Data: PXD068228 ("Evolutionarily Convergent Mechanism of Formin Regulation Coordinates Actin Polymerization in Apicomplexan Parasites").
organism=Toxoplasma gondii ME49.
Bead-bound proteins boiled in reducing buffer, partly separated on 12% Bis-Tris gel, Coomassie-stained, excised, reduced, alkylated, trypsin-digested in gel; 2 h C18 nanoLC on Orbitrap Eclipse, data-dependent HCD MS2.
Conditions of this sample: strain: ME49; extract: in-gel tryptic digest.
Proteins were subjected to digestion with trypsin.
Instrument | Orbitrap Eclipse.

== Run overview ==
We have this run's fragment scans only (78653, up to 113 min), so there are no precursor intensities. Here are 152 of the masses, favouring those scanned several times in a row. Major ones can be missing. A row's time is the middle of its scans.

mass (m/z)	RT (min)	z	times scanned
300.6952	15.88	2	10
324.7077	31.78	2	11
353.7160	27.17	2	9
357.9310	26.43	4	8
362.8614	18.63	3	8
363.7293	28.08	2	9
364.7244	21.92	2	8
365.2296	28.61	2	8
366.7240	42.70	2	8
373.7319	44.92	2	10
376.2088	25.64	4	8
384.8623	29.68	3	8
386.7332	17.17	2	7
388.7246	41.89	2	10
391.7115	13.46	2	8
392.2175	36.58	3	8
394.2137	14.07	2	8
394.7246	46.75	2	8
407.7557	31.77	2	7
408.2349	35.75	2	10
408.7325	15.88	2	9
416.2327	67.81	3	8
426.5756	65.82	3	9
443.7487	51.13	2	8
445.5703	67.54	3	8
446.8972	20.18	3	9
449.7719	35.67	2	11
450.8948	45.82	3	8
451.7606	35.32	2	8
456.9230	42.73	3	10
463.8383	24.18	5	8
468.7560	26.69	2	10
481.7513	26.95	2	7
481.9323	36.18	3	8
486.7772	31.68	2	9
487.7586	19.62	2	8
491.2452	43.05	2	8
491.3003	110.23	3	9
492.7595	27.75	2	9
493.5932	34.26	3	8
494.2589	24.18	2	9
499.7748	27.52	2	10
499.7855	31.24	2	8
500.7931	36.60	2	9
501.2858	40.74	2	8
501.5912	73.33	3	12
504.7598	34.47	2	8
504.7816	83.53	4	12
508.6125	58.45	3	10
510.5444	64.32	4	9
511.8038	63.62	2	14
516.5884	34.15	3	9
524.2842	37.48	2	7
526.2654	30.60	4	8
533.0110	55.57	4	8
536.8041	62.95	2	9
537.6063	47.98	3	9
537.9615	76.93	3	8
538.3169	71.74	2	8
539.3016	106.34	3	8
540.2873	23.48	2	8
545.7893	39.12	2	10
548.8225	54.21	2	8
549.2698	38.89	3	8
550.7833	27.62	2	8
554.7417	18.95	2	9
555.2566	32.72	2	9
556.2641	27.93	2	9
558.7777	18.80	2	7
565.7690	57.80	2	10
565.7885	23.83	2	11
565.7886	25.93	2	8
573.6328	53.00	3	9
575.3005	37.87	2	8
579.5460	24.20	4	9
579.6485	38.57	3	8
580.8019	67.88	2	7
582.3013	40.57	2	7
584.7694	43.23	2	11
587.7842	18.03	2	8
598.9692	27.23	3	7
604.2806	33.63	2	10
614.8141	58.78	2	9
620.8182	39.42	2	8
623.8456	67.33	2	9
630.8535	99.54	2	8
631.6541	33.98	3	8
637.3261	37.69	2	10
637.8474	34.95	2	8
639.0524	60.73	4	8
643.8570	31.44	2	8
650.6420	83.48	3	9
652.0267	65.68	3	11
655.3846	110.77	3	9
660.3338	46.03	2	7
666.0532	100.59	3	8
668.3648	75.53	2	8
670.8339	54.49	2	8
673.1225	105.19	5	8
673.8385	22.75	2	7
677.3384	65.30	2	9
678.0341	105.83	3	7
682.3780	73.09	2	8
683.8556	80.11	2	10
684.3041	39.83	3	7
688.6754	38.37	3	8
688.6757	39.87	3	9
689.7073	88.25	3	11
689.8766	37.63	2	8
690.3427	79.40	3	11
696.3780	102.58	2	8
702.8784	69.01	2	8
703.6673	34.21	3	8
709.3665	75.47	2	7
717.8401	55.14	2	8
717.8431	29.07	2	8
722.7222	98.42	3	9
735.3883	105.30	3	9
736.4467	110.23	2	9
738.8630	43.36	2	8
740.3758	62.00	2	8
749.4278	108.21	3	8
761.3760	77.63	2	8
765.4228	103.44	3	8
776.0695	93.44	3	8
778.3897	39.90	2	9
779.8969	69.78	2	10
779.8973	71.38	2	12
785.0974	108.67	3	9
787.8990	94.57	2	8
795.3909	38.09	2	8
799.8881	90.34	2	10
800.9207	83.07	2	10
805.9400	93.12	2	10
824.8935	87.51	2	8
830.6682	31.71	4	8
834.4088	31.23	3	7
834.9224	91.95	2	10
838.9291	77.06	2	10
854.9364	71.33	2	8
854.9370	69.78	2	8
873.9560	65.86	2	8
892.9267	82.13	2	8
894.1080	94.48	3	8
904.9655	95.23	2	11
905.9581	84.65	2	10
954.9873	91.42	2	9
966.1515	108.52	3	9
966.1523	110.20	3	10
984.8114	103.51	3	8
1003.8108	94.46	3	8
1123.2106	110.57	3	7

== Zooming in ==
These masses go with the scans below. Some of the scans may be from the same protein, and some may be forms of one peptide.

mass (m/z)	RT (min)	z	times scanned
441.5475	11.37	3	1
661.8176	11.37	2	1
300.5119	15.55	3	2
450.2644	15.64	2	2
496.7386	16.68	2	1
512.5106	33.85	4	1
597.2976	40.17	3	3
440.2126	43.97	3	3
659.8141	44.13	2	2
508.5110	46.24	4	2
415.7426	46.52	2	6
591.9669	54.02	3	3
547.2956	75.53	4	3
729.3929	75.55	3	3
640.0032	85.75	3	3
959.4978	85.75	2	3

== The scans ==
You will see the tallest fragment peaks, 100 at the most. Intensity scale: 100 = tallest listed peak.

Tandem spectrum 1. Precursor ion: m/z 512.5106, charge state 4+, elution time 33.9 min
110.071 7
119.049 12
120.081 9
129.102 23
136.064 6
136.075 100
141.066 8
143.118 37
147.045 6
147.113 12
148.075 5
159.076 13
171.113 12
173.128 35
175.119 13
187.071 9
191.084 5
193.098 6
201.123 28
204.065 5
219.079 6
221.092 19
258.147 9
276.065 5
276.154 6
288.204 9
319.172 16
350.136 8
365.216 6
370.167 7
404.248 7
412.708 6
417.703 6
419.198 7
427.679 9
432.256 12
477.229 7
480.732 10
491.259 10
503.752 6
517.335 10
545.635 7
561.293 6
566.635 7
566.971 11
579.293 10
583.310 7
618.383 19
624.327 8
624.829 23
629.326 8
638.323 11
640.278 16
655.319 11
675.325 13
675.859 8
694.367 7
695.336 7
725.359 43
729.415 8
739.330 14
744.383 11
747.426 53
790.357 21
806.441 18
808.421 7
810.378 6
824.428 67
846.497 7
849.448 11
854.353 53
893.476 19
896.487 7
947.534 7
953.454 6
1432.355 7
Top candidate: YGEPIHAQGM(ox)TVETLKEK
Reliability: 0.99
From: Acyltransferase domain-containing protein (TGME49_240860, A0A125YWP9)
Peak identities:
110.071,Imm-H
129.102,y1-H2O
136.075,Imm-Y
147.113,y1
193.098,a2
221.092,b2
258.147,y2-H2O
276.154,y2
350.136,b3
365.216,y6-H2O++
404.248,y3
477.229,b9++
517.335,y4
566.635,y15+++
566.971,y15+++ iso1
618.383,y5
675.859,y12++
729.415,y6-H2O
744.383,y13++
747.426,y6
846.497,y7
849.448,y15++
947.534,y8
953.454,b9
Apparently also in the isolation window: TVVSFAGTSR, 2+, precursor 512.78. Ions: y1 175.119, b2 201.123, y5 491.259, y6 638.323, y7 725.359, y8 824.428

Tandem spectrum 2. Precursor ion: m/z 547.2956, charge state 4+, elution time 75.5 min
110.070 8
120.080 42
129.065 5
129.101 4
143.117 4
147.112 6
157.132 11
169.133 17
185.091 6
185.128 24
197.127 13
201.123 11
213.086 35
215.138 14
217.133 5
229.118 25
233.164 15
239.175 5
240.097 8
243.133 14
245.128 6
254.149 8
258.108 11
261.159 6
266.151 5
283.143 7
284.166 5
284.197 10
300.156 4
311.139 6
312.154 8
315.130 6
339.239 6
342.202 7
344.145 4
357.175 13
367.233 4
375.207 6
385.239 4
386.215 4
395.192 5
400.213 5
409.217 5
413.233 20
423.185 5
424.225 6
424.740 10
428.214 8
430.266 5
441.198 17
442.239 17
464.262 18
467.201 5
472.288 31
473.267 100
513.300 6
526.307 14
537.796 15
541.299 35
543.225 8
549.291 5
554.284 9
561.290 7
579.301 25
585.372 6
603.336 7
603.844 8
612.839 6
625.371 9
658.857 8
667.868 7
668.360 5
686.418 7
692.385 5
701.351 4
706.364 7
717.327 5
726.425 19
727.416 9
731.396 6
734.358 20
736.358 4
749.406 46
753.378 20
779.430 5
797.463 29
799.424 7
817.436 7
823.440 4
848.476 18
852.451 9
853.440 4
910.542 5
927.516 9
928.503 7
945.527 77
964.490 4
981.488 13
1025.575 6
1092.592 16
Top candidate: LAVEQPDVEIFPVGIHGTHK
Reliability: 0.99
From: Acyltransferase domain-containing protein (TGME49_240860, A0A125YWP9)
Peak identities:
110.070,Imm-H
120.080,Imm-F
129.101,y1-H2O
147.112,y1
157.132,a2
169.133,internal PV-CO
185.091,internal PD-CO
185.128,b2
197.127,internal PV
201.123,internal VE-CO
213.086,internal PD
215.138,internal EI-CO
217.133,internal FP-CO
229.118,internal VE
233.164,internal IF-CO
240.097,internal EQ-H2O
243.133,internal EI
245.128,internal FP
254.149,internal PVG
258.108,internal EQ
261.159,internal IF
284.166,y2
284.197,b3
300.156,internal AVE
312.154,internal PDV
342.202,internal VEI
344.145,internal DVE
357.175,internal VEQ
367.233,internal PVGI
375.207,y7++
409.217,internal IHGT
413.233,b4
424.225,y4-H2O
424.740,y8++
428.214,internal AVEQ
441.198,internal PDVE
442.239,y4
464.262,y9-H2O++
473.267,y9++
513.300,a5
537.796,y10-H2O++
541.299,b5
549.291,y15+++
554.284,internal PDVEI
561.290,y5-H2O
579.301,y5
603.336,y11++
658.857,y12-H2O++
667.868,y12++
692.385,y6
701.351,internal PDVEIF
731.396,y7-H2O
736.358,b7-NH3
749.406,y7
753.378,b7
823.440,y15++
848.476,y8
852.451,b8
927.516,y9-H2O
928.503,y9-NH3
945.527,y9
981.488,b9
1092.592,y10

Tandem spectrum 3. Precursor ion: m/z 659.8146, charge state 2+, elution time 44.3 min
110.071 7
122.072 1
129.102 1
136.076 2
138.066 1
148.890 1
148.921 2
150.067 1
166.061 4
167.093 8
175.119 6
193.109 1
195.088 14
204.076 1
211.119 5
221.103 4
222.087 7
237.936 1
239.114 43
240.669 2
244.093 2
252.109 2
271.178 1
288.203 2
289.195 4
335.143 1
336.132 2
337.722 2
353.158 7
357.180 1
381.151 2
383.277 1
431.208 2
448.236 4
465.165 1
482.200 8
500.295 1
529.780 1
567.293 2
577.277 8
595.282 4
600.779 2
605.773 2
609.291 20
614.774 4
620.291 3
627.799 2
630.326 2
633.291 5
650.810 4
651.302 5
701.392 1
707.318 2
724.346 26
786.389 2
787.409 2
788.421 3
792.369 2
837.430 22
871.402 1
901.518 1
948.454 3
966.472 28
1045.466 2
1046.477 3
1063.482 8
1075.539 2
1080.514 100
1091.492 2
Top candidate: THNEIFEC(cam)LR
Reliability: 0.99
From: Acyltransferase domain-containing protein (TGME49_240860, A0A125YWP9)
Peak identities:
110.071,Imm-H
175.119,y1
211.119,a2
221.103,b2-H2O
239.114,b2
244.093,internal NE
252.109,internal HN
271.178,y2-NH3
288.203,y2
335.143,b3-H2O
336.132,b3-NH3
353.158,b3
357.180,internal NEI
381.151,internal HNE
431.208,y3-NH3
448.236,y3
482.200,b4
567.293,a5
577.277,y4
595.282,b5
600.779,y9-NH3++
609.291,y9++
650.810,precursor-H2O++
651.302,precursor-NH3++
707.318,y5-NH3
724.346,y5
837.430,y6
871.402,b7
948.454,y7-H2O
966.472,y7
1063.482,y8-NH3
1080.514,y8

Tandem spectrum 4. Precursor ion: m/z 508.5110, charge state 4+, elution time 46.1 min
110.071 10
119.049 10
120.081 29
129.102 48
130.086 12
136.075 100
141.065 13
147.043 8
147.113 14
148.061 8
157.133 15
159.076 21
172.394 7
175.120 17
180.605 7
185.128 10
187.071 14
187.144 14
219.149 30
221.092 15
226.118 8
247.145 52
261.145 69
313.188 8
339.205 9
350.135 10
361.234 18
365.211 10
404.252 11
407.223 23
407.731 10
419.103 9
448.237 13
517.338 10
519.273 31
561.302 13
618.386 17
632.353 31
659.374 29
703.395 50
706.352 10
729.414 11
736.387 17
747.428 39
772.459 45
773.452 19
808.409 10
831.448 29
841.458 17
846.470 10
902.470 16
Against scan 1, this peptide measures about 16.00 Da lighter. The peaks in common include scan 1's b2, b3, y1, y3, y4, y5 and y6. Moved by the same mass, divided by the ion's charge: scan 1's y13++ to 736.387, y15++ to 841.458, y15+++ to 561.302.
Top candidate: YGEPIHAQGMTVETLKEK
Reliability: 0.90
From: Acyltransferase domain-containing protein (TGME49_240860, A0A125YWP9)
Peak identities:
110.071,Imm-H
129.102,y1-H2O
130.086,y1-NH3
136.075,Imm-Y
147.113,y1
221.092,b2
350.135,b3
365.211,y6-H2O++
404.252,y3
517.338,y4
561.302,y15+++
618.386,y5
729.414,y6-H2O
736.387,y13++
747.428,y6
841.458,y15++

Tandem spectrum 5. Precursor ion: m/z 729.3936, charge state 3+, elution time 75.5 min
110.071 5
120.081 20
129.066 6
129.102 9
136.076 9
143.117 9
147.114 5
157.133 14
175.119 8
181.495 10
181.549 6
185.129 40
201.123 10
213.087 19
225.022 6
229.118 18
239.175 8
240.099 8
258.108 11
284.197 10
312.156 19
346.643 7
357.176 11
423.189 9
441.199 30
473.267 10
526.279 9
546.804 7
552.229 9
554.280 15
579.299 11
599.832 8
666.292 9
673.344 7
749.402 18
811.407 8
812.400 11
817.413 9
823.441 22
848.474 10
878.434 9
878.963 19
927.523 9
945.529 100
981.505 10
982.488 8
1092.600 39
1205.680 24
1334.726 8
Same neutral mass as scan 2, at another charge and at about the same time. Shared peaks include that scan's y1, y5, y7, y8, y9, y9++, y10 and y15++.
Top candidate: LAVEQPDVEIFPVGIHGTHK
Reliability: 0.99
From: Acyltransferase domain-containing protein (TGME49_240860, A0A125YWP9)
Peak identities:
110.071,Imm-H
120.081,Imm-F
129.102,y1-H2O
147.114,y1
157.133,a2
185.129,b2
201.123,internal VE-CO
213.087,internal PD
229.118,internal VE
240.099,internal EQ-H2O
258.108,internal EQ
284.197,b3
312.156,internal PDV
357.176,internal VEQ
441.199,internal PDVE
473.267,y9++
546.804,y10++
554.280,internal PDVEI
579.299,y5
749.402,y7
823.441,y15++
848.474,y8
878.963,y16-NH3++
927.523,y9-H2O
945.529,y9
1092.600,y10
1205.680,y11
1334.726,y12

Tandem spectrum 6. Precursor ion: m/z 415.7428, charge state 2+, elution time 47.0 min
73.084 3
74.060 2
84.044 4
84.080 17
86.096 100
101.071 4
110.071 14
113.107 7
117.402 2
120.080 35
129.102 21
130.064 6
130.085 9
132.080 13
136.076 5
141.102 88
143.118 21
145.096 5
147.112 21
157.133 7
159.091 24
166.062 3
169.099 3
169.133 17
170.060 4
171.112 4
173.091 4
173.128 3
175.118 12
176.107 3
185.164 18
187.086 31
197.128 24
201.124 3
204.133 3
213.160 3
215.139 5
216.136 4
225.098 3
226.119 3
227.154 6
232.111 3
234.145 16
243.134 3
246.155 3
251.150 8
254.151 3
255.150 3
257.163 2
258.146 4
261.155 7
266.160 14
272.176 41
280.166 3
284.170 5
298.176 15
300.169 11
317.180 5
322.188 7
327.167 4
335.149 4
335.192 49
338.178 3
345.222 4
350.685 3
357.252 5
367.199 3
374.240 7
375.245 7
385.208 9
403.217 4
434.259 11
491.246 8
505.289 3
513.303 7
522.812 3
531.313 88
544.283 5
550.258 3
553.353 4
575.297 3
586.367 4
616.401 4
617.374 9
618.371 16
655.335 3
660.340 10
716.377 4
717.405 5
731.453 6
Top candidate: LWPVTSK
Reliability: 0.99
From: Acyltransferase domain-containing protein (TGME49_240860, A0A125YWP9)
Peak identities:
74.060,Imm-T
84.080,Imm-K-NH3
86.096,Imm-L/I
129.102,y1-H2O
130.085,y1-NH3
147.112,y1
159.091,Imm-W
169.133,internal PV-CO
173.128,internal VT-CO
197.128,internal PV
201.124,internal VT
216.136,y2-H2O
234.145,y2
266.160,y5++
272.176,a2
280.166,internal PVT-H2O
298.176,internal PVT
300.169,b2
317.180,y3-H2O
335.192,y3
350.685,y6-NH3++
385.208,internal PVTS
434.259,y4
513.303,y5-H2O
531.313,y5

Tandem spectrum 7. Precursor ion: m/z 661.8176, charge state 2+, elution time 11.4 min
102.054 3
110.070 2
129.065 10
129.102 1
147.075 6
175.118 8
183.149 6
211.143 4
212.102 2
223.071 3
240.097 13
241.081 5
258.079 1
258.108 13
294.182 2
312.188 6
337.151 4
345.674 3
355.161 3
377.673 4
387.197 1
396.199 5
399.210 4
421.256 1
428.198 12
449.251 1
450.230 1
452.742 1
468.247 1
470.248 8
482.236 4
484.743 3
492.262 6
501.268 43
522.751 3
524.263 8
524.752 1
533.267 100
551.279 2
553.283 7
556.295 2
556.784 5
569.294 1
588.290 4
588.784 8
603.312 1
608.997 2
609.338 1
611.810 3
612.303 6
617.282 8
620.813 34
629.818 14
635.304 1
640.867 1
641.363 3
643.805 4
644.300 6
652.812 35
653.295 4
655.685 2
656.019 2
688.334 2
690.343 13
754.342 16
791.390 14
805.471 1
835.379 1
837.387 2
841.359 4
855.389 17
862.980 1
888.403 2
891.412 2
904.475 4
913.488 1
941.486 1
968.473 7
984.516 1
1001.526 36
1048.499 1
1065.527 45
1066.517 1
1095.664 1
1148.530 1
Top candidate: EQPLTHM(ox)ASHR
Reliability: 0.99
From: Acyltransferase domain-containing protein (TGME49_240860, A0A125YWP9)
Peak identities:
102.054,a1
110.070,Imm-H
175.118,y1
183.149,internal PL-CO
211.143,internal PL
240.097,b2-H2O
241.081,b2-NH3
258.108,b2
337.151,b3-H2O
345.674,y6-CH4SO++
355.161,b3
377.673,y6++
396.199,y7-CH4SO++
399.210,y3
428.198,y7++
449.251,internal PLTH
450.230,b4-H2O
452.742,y8-CH4SO++
468.247,b4
470.248,y4
484.743,y8++
501.268,y9-CH4SO++
524.263,y9-H2O++
524.752,y9-NH3++
533.267,y9++
551.279,b5-H2O
553.283,y5-CH4SO
569.294,b5
588.290,y10-H2O++
588.784,y10-NH3++
617.282,y5
629.818,precursor-CH4SO++
652.812,precursor-H2O++
690.343,y6-CH4SO
754.342,y6
791.390,y7-CH4SO
835.379,b7-H2O
855.389,y7
904.475,y8-CH4SO
968.473,y8
1001.526,y9-CH4SO
1048.499,y9-NH3
1065.527,y9

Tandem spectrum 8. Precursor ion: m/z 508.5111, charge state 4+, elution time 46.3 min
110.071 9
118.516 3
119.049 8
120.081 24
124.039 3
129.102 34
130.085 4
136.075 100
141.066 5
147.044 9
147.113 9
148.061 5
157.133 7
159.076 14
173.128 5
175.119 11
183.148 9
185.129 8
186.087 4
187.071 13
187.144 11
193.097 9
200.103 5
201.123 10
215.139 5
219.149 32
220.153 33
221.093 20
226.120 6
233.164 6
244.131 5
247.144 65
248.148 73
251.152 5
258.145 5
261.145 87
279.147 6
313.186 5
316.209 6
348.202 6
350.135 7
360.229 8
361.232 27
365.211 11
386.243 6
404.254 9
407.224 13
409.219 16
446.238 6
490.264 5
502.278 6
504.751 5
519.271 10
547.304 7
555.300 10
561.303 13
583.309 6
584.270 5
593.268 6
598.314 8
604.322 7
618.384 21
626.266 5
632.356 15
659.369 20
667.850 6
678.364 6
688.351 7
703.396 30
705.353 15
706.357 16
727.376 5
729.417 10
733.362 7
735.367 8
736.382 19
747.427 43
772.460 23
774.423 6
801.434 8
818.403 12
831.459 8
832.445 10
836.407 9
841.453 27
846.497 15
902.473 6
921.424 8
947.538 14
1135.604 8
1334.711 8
Same precursor as scan 4 and at about the same time. The peaks in common include scan 4's b3, y1, y3, y5, y6, y13++, y15++ and y15+++.
Top candidate: YGEPIHAQGMTVETLKEK
Reliability: 0.99
From: Acyltransferase domain-containing protein (TGME49_240860, A0A125YWP9)
Peak identities:
110.071,Imm-H
129.102,y1-H2O
130.085,y1-NH3
136.075,Imm-Y
147.113,y1
193.097,a2
221.093,b2
258.145,y2-H2O
348.202,internal PIH
350.135,b3
365.211,y6-H2O++
386.243,y3-H2O
404.254,y3
561.303,y15+++
584.270,b11-H2O++
593.268,b11++
604.322,y16+++
618.384,y5
667.850,y12++
727.376,y13-H2O++
729.417,y6-H2O
736.382,y13++
747.427,y6
832.445,y15-H2O++
841.453,y15++
846.497,y7
947.538,y8
1135.604,y10
1334.711,y12

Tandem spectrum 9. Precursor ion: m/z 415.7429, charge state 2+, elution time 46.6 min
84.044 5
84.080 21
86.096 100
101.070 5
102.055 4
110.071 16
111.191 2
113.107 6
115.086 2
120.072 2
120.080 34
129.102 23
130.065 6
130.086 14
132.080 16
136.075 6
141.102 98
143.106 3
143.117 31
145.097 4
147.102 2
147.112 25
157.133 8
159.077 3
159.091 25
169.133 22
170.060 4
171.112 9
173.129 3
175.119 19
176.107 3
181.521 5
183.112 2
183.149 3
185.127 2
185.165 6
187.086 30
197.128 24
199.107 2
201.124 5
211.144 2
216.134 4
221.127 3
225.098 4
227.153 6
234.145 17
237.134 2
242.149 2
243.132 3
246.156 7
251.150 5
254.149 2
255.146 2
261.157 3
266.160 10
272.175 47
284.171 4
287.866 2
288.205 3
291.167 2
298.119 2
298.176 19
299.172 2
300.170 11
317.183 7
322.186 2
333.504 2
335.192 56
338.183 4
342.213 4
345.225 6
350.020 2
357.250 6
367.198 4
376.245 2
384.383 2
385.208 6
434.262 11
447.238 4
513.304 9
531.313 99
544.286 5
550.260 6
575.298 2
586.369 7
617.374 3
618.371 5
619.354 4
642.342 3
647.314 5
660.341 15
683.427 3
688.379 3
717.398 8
Same precursor as scan 6 and at about the same time. Recurring here: scan 6's b2, y1, y2, y3, y4, y5 and y5++.
Top candidate: LWPVTSK
Reliability: 0.99
From: Acyltransferase domain-containing protein (TGME49_240860, A0A125YWP9)
Peak identities:
84.080,Imm-K-NH3
86.096,Imm-L/I
129.102,y1-H2O
130.086,y1-NH3
147.112,y1
159.091,Imm-W
169.133,internal PV-CO
173.129,internal VT-CO
183.112,internal VT-H2O
197.128,internal PV
201.124,internal VT
216.134,y2-H2O
234.145,y2
266.160,y5++
272.175,a2
298.176,internal PVT
300.170,b2
317.183,y3-H2O
335.192,y3
385.208,internal PVTS
434.262,y4
513.304,y5-H2O
531.313,y5
717.398,y6

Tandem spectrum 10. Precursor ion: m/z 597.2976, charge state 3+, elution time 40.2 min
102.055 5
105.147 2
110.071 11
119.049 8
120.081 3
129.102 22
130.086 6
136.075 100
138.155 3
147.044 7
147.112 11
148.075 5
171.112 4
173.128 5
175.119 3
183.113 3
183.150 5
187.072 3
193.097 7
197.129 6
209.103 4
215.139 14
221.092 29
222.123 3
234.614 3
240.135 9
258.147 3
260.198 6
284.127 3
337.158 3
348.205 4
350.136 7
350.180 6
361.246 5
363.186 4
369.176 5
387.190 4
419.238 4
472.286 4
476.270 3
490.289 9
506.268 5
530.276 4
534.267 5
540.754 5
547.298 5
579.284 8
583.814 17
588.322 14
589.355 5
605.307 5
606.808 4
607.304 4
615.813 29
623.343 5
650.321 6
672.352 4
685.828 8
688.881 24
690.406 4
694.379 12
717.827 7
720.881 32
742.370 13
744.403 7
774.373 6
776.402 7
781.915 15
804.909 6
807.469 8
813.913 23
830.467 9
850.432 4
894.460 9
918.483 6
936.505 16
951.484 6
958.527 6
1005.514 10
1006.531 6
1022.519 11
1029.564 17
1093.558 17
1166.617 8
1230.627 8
Relative to scan 1, this peptide measures about 257.14 Da lighter. The peaks in common include that scan's b2, b3 and y1. Moved by the same mass: that scan's y4 to 260.198 (y2 here), y5 to 361.246 (y3 here), y6 to 490.289 (y4 here), y7 to 589.355 (y5 here), y8 to 690.406 (y6 here).
Top candidate: YGEPIHAQGM(ox)TVETLK
Reliability: 0.99
From: Acyltransferase domain-containing protein (TGME49_240860, A0A125YWP9)
Peak identities:
102.055,Imm-E
110.071,Imm-H
129.102,y1-H2O
130.086,y1-NH3
136.075,Imm-Y
147.112,y1
187.072,internal GE
193.097,a2
197.129,internal TL-H2O
209.103,internal HA
215.139,internal TL
221.092,b2
260.198,y2
284.127,internal GEP
348.205,internal PIH
350.136,b3
361.246,y3
490.289,y4
547.298,internal PIHAQ
583.814,y11-CH4SO++
589.355,y5
606.808,y11-H2O++
607.304,y11-NH3++
615.813,y11++
672.352,y12++
688.881,y13-CH4SO++
690.406,y6
720.881,y13++
776.402,y14-H2O++
781.915,y15-CH4SO++
804.909,y15-H2O++
813.913,y15++
830.467,y8-CH4SO
894.460,y8
958.527,y9-CH4SO
1022.519,y9
1029.564,y10-CH4SO
1093.558,y10
1166.617,y11-CH4SO
1230.627,y11
Apparently also in the isolation window: ELTSLAPSTM(ox)K, 2+, precursor 597.31. Ions: y5 579.284, y6 650.321, y8 850.432, y9 951.484

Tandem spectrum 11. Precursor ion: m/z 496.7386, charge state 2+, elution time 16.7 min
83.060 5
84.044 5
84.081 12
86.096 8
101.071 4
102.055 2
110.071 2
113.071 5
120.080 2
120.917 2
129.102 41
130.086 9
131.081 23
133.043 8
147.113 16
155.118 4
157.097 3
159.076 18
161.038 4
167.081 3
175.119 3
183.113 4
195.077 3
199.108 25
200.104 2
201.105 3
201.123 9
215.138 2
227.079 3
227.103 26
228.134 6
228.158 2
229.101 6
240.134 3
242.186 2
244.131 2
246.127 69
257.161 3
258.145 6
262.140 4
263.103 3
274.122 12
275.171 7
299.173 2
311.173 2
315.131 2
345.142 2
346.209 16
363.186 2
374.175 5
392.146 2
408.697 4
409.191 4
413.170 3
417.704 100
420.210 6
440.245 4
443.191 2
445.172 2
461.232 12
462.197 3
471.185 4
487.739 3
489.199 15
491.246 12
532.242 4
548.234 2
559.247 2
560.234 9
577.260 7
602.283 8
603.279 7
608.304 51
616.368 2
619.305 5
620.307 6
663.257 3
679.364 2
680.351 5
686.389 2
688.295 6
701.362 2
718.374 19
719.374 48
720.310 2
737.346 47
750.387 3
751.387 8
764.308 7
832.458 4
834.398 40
Top candidate: ASPEFDAQK
Reliability: 0.99
From: Acyltransferase domain-containing protein (TGME49_240860, A0A125YWP9)
Peak identities:
84.044,Imm-E-H2O
84.081,Imm-K-NH3
101.071,Imm-Q
102.055,Imm-E
120.080,Imm-F
129.102,y1-H2O
130.086,y1-NH3
131.081,a2
147.113,y1
159.076,b2
199.108,internal PE-CO
200.104,internal AQ
227.103,internal PE
228.134,a3
257.161,y2-H2O
258.145,y2-NH3
263.103,internal FD
275.171,y2
315.131,internal DAQ
346.209,y3
392.146,internal EFD
408.697,y7-H2O++
409.191,y7-NH3++
417.704,y7++
461.232,y4
462.197,internal FDAQ
489.199,internal PEFD
532.242,b5
560.234,internal PEFDA
608.304,y5
688.295,internal PEFDAQ
737.346,y6
834.398,y7
Apparently also in the isolation window: C(cam)IVQAGTDK, 2+, precursor 496.25. Ions: y2 262.140, b2 274.122, y3 363.186, y4 420.210, y5 491.246, y6 619.305, y7 718.374

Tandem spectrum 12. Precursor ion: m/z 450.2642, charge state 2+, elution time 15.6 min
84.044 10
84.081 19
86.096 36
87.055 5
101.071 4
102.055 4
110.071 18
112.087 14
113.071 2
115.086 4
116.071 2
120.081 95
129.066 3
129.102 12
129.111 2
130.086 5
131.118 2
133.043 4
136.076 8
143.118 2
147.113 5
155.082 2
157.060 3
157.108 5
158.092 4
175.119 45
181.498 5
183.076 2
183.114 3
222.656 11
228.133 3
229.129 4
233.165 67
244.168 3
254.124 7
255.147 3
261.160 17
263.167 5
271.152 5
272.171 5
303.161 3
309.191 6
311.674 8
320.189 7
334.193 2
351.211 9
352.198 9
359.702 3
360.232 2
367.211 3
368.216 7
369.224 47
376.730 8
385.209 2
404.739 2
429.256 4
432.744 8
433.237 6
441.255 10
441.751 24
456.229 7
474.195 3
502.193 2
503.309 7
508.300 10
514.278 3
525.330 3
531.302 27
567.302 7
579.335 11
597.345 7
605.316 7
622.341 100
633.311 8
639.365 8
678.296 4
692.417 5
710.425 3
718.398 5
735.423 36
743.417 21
Top candidate: FLNRPPR
Reliability: 0.99
From: Acyltransferase domain-containing protein (TGME49_240860, A0A125YWP9)
Peak identities:
86.096,Imm-L/I
87.055,Imm-N
112.087,Imm-R-NH3
120.081,Imm-F
157.108,y1-H2O
158.092,y1-NH3
175.119,y1
228.133,internal LN
233.165,a2
255.147,y2-NH3
261.160,b2
263.167,y4++
271.152,internal NR
272.171,y2
311.674,y5-NH3++
320.189,y5++
351.211,y3-H2O
352.198,y3-NH3
368.216,y6-NH3++
369.224,y3
376.730,y6++
441.255,precursor-H2O++
441.751,precursor-NH3++
503.309,a4
508.300,y4-NH3
514.278,b4-NH3
525.330,y4
531.302,b4
622.341,y5-NH3
639.365,y5
735.423,y6-NH3

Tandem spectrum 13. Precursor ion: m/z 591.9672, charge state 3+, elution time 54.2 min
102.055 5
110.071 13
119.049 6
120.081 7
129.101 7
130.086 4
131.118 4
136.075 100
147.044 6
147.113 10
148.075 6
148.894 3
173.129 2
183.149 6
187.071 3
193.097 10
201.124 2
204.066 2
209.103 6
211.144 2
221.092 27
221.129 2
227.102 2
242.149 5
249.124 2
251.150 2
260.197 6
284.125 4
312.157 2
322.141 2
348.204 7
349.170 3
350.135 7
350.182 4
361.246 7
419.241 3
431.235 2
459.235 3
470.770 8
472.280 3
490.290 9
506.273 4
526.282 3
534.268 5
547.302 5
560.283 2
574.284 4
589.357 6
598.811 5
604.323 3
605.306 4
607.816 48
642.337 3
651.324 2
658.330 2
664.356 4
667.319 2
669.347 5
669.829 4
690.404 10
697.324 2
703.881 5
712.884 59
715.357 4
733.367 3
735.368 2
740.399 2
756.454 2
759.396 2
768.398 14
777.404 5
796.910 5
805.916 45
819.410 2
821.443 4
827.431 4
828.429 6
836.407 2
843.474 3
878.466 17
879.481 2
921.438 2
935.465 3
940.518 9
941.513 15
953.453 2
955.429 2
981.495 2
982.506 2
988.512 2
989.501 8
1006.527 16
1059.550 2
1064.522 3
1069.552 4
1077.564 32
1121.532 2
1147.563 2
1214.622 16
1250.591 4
Relative to scan 10, this peptide measures about 15.99 Da lighter. Recurring here: scan 10's b2, b3, y1, y2, y3, y4, y5 and y6. Moved by the same mass, divided by the ion's charge: scan 10's y8 to 878.466, y9 to 1006.527, y10 to 1077.564, y11 to 1214.622, y11++ to 607.816.
Top candidate: YGEPIHAQGMTVETLK
Reliability: 0.99
From: Acyltransferase domain-containing protein (TGME49_240860, A0A125YWP9)
Peak identities:
102.055,Imm-E
110.071,Imm-H
129.101,y1-H2O
130.086,y1-NH3
136.075,Imm-Y
147.113,y1
173.129,internal TV-CO
183.149,internal PI-CO
187.071,internal GE
193.097,a2
201.124,internal TV
209.103,internal HA
211.144,internal PI
221.092,b2
227.102,internal EP
251.150,internal IH
260.197,y2
284.125,internal GEP
322.141,a3
348.204,internal PIH
349.170,b6++
350.135,b3
361.246,y3
419.241,internal PIHA
472.280,y4-H2O
490.290,y4
547.302,internal PIHAQ
589.357,y5
598.811,y11-H2O++
604.323,internal PIHAQG
607.816,y11++
664.356,y12++
690.404,y6
703.881,y13-H2O++
712.884,y13++
768.398,y14-H2O++
777.404,y14++
796.910,y15-H2O++
805.916,y15++
821.443,y7
878.466,y8
953.453,b9
988.512,y9-H2O
989.501,y9-NH3
1006.527,y9
1059.550,y10-H2O
1077.564,y10
1214.622,y11

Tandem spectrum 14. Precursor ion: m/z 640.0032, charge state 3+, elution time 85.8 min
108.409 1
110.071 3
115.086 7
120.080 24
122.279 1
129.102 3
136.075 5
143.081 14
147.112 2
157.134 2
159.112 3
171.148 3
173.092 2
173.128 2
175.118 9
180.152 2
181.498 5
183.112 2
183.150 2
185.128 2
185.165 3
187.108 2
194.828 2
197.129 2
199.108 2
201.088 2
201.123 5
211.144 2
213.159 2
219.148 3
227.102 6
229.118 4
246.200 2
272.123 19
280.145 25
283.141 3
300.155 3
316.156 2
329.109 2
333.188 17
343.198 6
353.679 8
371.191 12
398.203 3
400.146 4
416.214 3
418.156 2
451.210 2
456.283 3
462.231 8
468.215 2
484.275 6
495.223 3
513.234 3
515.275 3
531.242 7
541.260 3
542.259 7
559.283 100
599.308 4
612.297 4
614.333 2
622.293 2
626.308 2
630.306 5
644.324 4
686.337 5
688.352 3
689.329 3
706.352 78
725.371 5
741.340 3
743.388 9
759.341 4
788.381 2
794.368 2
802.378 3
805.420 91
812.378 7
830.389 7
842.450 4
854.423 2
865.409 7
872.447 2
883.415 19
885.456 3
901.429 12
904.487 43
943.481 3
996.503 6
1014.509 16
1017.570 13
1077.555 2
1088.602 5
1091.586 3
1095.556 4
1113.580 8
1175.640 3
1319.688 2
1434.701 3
Top candidate: AAEVLDSGSALVVFPEGTR
Reliability: 0.99
From: Acyltransferase domain-containing protein (TGME49_240860, A0A125YWP9)
Peak identities:
115.086,a2
120.080,Imm-F
143.081,b2
157.134,internal AL-CO
173.092,internal AE-CO
175.118,y1
185.128,internal AL
185.165,internal VL-CO
199.108,internal PE-CO
201.088,internal AE
201.123,internal EV-CO
213.159,internal VL
227.102,internal PE
229.118,internal EV
272.123,b3
280.145,y5++
300.155,internal AEV
333.188,y3
343.198,a4
353.679,y6++
371.191,b4
456.283,a5
462.231,y4
484.275,b5
542.259,y5-NH3
559.283,y5
599.308,b6
686.337,b7
689.329,y6-NH3
706.352,y6
805.420,y7
812.378,b9-H2O
830.389,b9
883.415,b10-H2O
901.429,b10
904.487,y8
996.503,b11-H2O
1014.509,b11
1017.570,y9
1088.602,y10
1113.580,b12
1175.640,y11
1319.688,y13

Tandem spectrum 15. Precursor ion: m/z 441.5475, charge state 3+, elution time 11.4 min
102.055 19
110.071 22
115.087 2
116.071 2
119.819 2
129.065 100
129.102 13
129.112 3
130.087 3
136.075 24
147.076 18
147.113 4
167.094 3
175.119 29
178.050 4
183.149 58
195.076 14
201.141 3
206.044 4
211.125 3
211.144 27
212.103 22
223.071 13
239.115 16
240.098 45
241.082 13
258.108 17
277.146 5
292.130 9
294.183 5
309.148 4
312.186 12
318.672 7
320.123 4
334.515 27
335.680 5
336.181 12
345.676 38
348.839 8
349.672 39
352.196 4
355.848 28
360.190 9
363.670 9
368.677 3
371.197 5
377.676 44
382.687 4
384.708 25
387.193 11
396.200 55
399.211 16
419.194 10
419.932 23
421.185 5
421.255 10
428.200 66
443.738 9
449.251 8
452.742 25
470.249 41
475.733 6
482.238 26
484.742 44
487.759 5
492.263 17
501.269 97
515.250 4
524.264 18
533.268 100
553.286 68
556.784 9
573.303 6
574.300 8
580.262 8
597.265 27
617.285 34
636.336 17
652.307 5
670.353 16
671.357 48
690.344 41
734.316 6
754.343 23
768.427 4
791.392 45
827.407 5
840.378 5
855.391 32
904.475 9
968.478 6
The same neutral mass as scan 7, in a different charge state and at about the same time. Recurring here: scan 7's y5, y6, y6++, y7, y7++, y8, y8++ and y9++.
Top candidate: EQPLTHM(ox)ASHR
Reliability: 0.99
From: Acyltransferase domain-containing protein (TGME49_240860, A0A125YWP9)
Peak identities:
102.055,a1
110.071,Imm-H
175.119,y1
240.098,b2-H2O
241.082,b2-NH3
258.108,b2
277.146,y5-CH4SO++
309.148,y5++
345.676,y6-CH4SO++
352.196,internal LTH
355.848,y9+++
377.676,y6++
396.200,y7-CH4SO++
399.211,y3
419.194,y7-H2O++
428.200,y7++
449.251,internal PLTH
452.742,y8-CH4SO++
470.249,y4
475.733,y8-H2O++
484.742,y8++
501.269,y9-CH4SO++
524.264,y9-H2O++
533.268,y9++
553.286,y5-CH4SO
617.285,y5
690.344,y6-CH4SO
754.343,y6
791.392,y7-CH4SO
855.391,y7
904.475,y8-CH4SO
968.478,y8

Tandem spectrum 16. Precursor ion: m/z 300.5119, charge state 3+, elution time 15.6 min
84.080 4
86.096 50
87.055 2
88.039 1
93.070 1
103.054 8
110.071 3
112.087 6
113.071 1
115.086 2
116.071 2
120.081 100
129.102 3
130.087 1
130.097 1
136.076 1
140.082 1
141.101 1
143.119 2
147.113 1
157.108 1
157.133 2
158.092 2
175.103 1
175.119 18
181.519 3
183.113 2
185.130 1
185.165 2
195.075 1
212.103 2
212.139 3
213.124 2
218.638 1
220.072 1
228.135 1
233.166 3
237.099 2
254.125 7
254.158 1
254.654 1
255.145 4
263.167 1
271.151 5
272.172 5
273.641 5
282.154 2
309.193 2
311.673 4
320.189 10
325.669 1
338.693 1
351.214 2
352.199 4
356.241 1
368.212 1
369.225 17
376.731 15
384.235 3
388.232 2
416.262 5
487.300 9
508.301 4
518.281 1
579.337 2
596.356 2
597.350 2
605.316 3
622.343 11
The same neutral mass as scan 12, in a different charge state and at about the same time. Shared peaks include that scan's y1, y2, y3, y4++, y5++ and y6++.
Top candidate: FLNRPPR
Reliability: 0.99
From: Acyltransferase domain-containing protein (TGME49_240860, A0A125YWP9)
Peak identities:
86.096,Imm-L/I
87.055,Imm-N
112.087,Imm-R-NH3
120.081,Imm-F
157.108,y1-H2O
158.092,y1-NH3
175.119,y1
228.135,internal LN
233.166,a2
254.654,y4-NH3++
255.145,y2-NH3
263.167,y4++
271.151,internal NR
272.172,y2
311.673,y5-NH3++
320.189,y5++
351.214,y3-H2O
352.199,y3-NH3
369.225,y3
376.731,y6++
384.235,internal LNR
508.301,y4-NH3
622.343,y5-NH3

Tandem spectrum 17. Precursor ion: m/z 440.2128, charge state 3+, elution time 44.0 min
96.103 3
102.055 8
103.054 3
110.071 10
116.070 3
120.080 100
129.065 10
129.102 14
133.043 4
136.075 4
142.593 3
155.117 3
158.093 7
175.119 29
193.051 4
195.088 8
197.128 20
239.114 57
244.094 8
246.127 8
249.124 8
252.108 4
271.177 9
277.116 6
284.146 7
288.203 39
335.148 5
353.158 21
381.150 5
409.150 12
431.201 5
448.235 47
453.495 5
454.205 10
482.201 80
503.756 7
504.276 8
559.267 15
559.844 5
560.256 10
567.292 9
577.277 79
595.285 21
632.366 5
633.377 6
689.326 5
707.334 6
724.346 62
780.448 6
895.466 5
Same neutral mass as scan 3, at another charge and at about the same time. The peaks in common include that scan's b3, b4, b5, y1, y2, y3, y4 and y5.
Top candidate: THNEIFEC(cam)LR
Reliability: 0.99
From: Acyltransferase domain-containing protein (TGME49_240860, A0A125YWP9)
Peak identities:
102.055,Imm-E
110.071,Imm-H
120.080,Imm-F
133.043,Imm-C(cam)
158.093,y1-NH3
175.119,y1
239.114,b2
244.094,internal NE
252.108,internal HN
271.177,y2-NH3
288.203,y2
335.148,b3-H2O
353.158,b3
381.150,internal HNE
448.235,y3
454.205,a4
482.201,b4
559.267,y4-H2O
560.256,y4-NH3
567.292,a5
577.277,y4
595.285,b5
724.346,y5

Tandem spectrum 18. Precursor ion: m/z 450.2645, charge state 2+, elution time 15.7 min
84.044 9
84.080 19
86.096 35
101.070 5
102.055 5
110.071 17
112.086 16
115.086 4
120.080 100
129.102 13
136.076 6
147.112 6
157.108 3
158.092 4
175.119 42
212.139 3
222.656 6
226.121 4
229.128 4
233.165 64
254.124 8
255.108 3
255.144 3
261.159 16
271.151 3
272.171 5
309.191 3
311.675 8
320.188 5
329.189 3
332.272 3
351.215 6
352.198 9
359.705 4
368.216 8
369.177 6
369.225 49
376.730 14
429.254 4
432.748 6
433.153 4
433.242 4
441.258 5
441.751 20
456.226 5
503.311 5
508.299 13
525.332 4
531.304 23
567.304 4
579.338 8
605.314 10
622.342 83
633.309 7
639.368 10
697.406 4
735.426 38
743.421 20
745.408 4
The same neutral mass as scan 16, at another charge and at about the same time. Shared peaks include that scan's y1, y2, y3, y5++ and y6++.
Top candidate: FLNRPPR
Reliability: 0.99
From: Acyltransferase domain-containing protein (TGME49_240860, A0A125YWP9)
Peak identities:
86.096,Imm-L/I
112.086,Imm-R-NH3
120.080,Imm-F
157.108,y1-H2O
158.092,y1-NH3
175.119,y1
233.165,a2
255.144,y2-NH3
261.159,b2
271.151,internal NR
272.171,y2
311.675,y5-NH3++
320.188,y5++
351.215,y3-H2O
352.198,y3-NH3
368.216,y6-NH3++
369.225,y3
376.730,y6++
441.258,precursor-H2O++
441.751,precursor-NH3++
503.311,a4
508.299,y4-NH3
525.332,y4
531.304,b4
622.342,y5-NH3
639.368,y5
735.426,y6-NH3

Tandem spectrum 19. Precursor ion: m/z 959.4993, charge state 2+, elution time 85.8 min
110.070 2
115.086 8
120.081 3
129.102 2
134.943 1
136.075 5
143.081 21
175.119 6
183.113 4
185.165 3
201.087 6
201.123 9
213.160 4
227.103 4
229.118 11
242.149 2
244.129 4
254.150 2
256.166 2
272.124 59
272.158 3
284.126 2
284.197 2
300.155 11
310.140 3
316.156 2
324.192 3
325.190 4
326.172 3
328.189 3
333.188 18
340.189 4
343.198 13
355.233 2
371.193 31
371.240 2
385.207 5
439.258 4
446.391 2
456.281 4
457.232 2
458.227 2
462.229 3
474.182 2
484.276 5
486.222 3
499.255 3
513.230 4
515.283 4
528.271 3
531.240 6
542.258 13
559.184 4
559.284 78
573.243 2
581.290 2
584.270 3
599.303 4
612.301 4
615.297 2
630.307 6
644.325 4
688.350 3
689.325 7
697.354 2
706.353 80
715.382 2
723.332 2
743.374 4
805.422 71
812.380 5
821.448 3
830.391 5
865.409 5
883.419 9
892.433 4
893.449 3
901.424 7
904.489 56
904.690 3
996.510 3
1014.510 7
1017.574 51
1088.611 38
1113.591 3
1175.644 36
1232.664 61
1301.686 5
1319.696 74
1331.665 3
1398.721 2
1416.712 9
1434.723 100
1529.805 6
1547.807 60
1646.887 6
Same neutral mass as scan 14, in a different charge state and at about the same time. Shared peaks include scan 14's y5, y6, y7, y8, y9, y10, y11 and y13.
Top candidate: AAEVLDSGSALVVFPEGTR
Reliability: 0.99
From: Acyltransferase domain-containing protein (TGME49_240860, A0A125YWP9)
Peak identities:
115.086,a2
120.081,Imm-F
143.081,b2
175.119,y1
185.165,internal VL-CO
201.087,internal AE
201.123,internal EV-CO
213.160,internal VL
227.103,internal PE
229.118,internal EV
244.129,a3
254.150,internal SAL-H2O
272.124,b3
272.158,internal SAL
284.126,internal PEG
284.197,internal ALV
300.155,internal AEV
328.189,internal VLD
333.188,y3
343.198,a4
371.193,b4
456.281,a5
457.232,internal EVLD
462.229,y4
484.276,b5
542.258,y5-NH3
559.284,y5
581.290,b6-H2O
599.303,b6
689.325,y6-NH3
706.353,y6
805.422,y7
812.380,b9-H2O
830.391,b9
883.419,b10-H2O
901.424,b10
904.489,y8
1014.510,b11
1017.574,y9
1088.611,y10
1175.644,y11
1232.664,y12
1301.686,y13-H2O
1319.696,y13
1416.712,y14-H2O
1434.723,y14
1529.805,y15-H2O
1547.807,y15
1646.887,y16

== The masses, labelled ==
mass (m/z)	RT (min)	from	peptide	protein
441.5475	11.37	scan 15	EQPLTHM(ox)ASHR	Acyltransferase domain-containing protein (A0A125YWP9)
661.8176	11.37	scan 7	EQPLTHM(ox)ASHR	Acyltransferase domain-containing protein (A0A125YWP9)
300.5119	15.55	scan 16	FLNRPPR	Acyltransferase domain-containing protein (A0A125YWP9)
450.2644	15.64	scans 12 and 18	FLNRPPR	Acyltransferase domain-containing protein (A0A125YWP9)
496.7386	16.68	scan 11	ASPEFDAQK	Acyltransferase domain-containing protein (A0A125YWP9)
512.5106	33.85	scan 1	YGEPIHAQGM(ox)TVETLKEK	Acyltransferase domain-containing protein (A0A125YWP9)
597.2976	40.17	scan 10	YGEPIHAQGM(ox)TVETLK	Acyltransferase domain-containing protein (A0A125YWP9)
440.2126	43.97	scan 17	THNEIFEC(cam)LR	Acyltransferase domain-containing protein (A0A125YWP9)
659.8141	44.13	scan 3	THNEIFEC(cam)LR	Acyltransferase domain-containing protein (A0A125YWP9)
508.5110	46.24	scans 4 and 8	YGEPIHAQGMTVETLKEK	Acyltransferase domain-containing protein (A0A125YWP9)
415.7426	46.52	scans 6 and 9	LWPVTSK	Acyltransferase domain-containing protein (A0A125YWP9)
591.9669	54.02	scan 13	YGEPIHAQGMTVETLK	Acyltransferase domain-containing protein (A0A125YWP9)
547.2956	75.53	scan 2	LAVEQPDVEIFPVGIHGTHK	Acyltransferase domain-containing protein (A0A125YWP9)
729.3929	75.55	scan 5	LAVEQPDVEIFPVGIHGTHK	Acyltransferase domain-containing protein (A0A125YWP9)
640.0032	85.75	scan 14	AAEVLDSGSALVVFPEGTR	Acyltransferase domain-containing protein (A0A125YWP9)
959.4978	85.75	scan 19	AAEVLDSGSALVVFPEGTR	Acyltransferase domain-containing protein (A0A125YWP9)

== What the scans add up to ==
- Scans 1, 2, 3, 4, 5, 6, 7, 8, 9, 10, 11, 12, 13, 14, 15, 16, 17, 18 and 19: 9 peptides of Acyltransferase domain-containing protein (TGME49_240860, A0A125YWP9). These scans cover residues 73-79, 159-177, 193-219 and 230-277 of its 281 residues.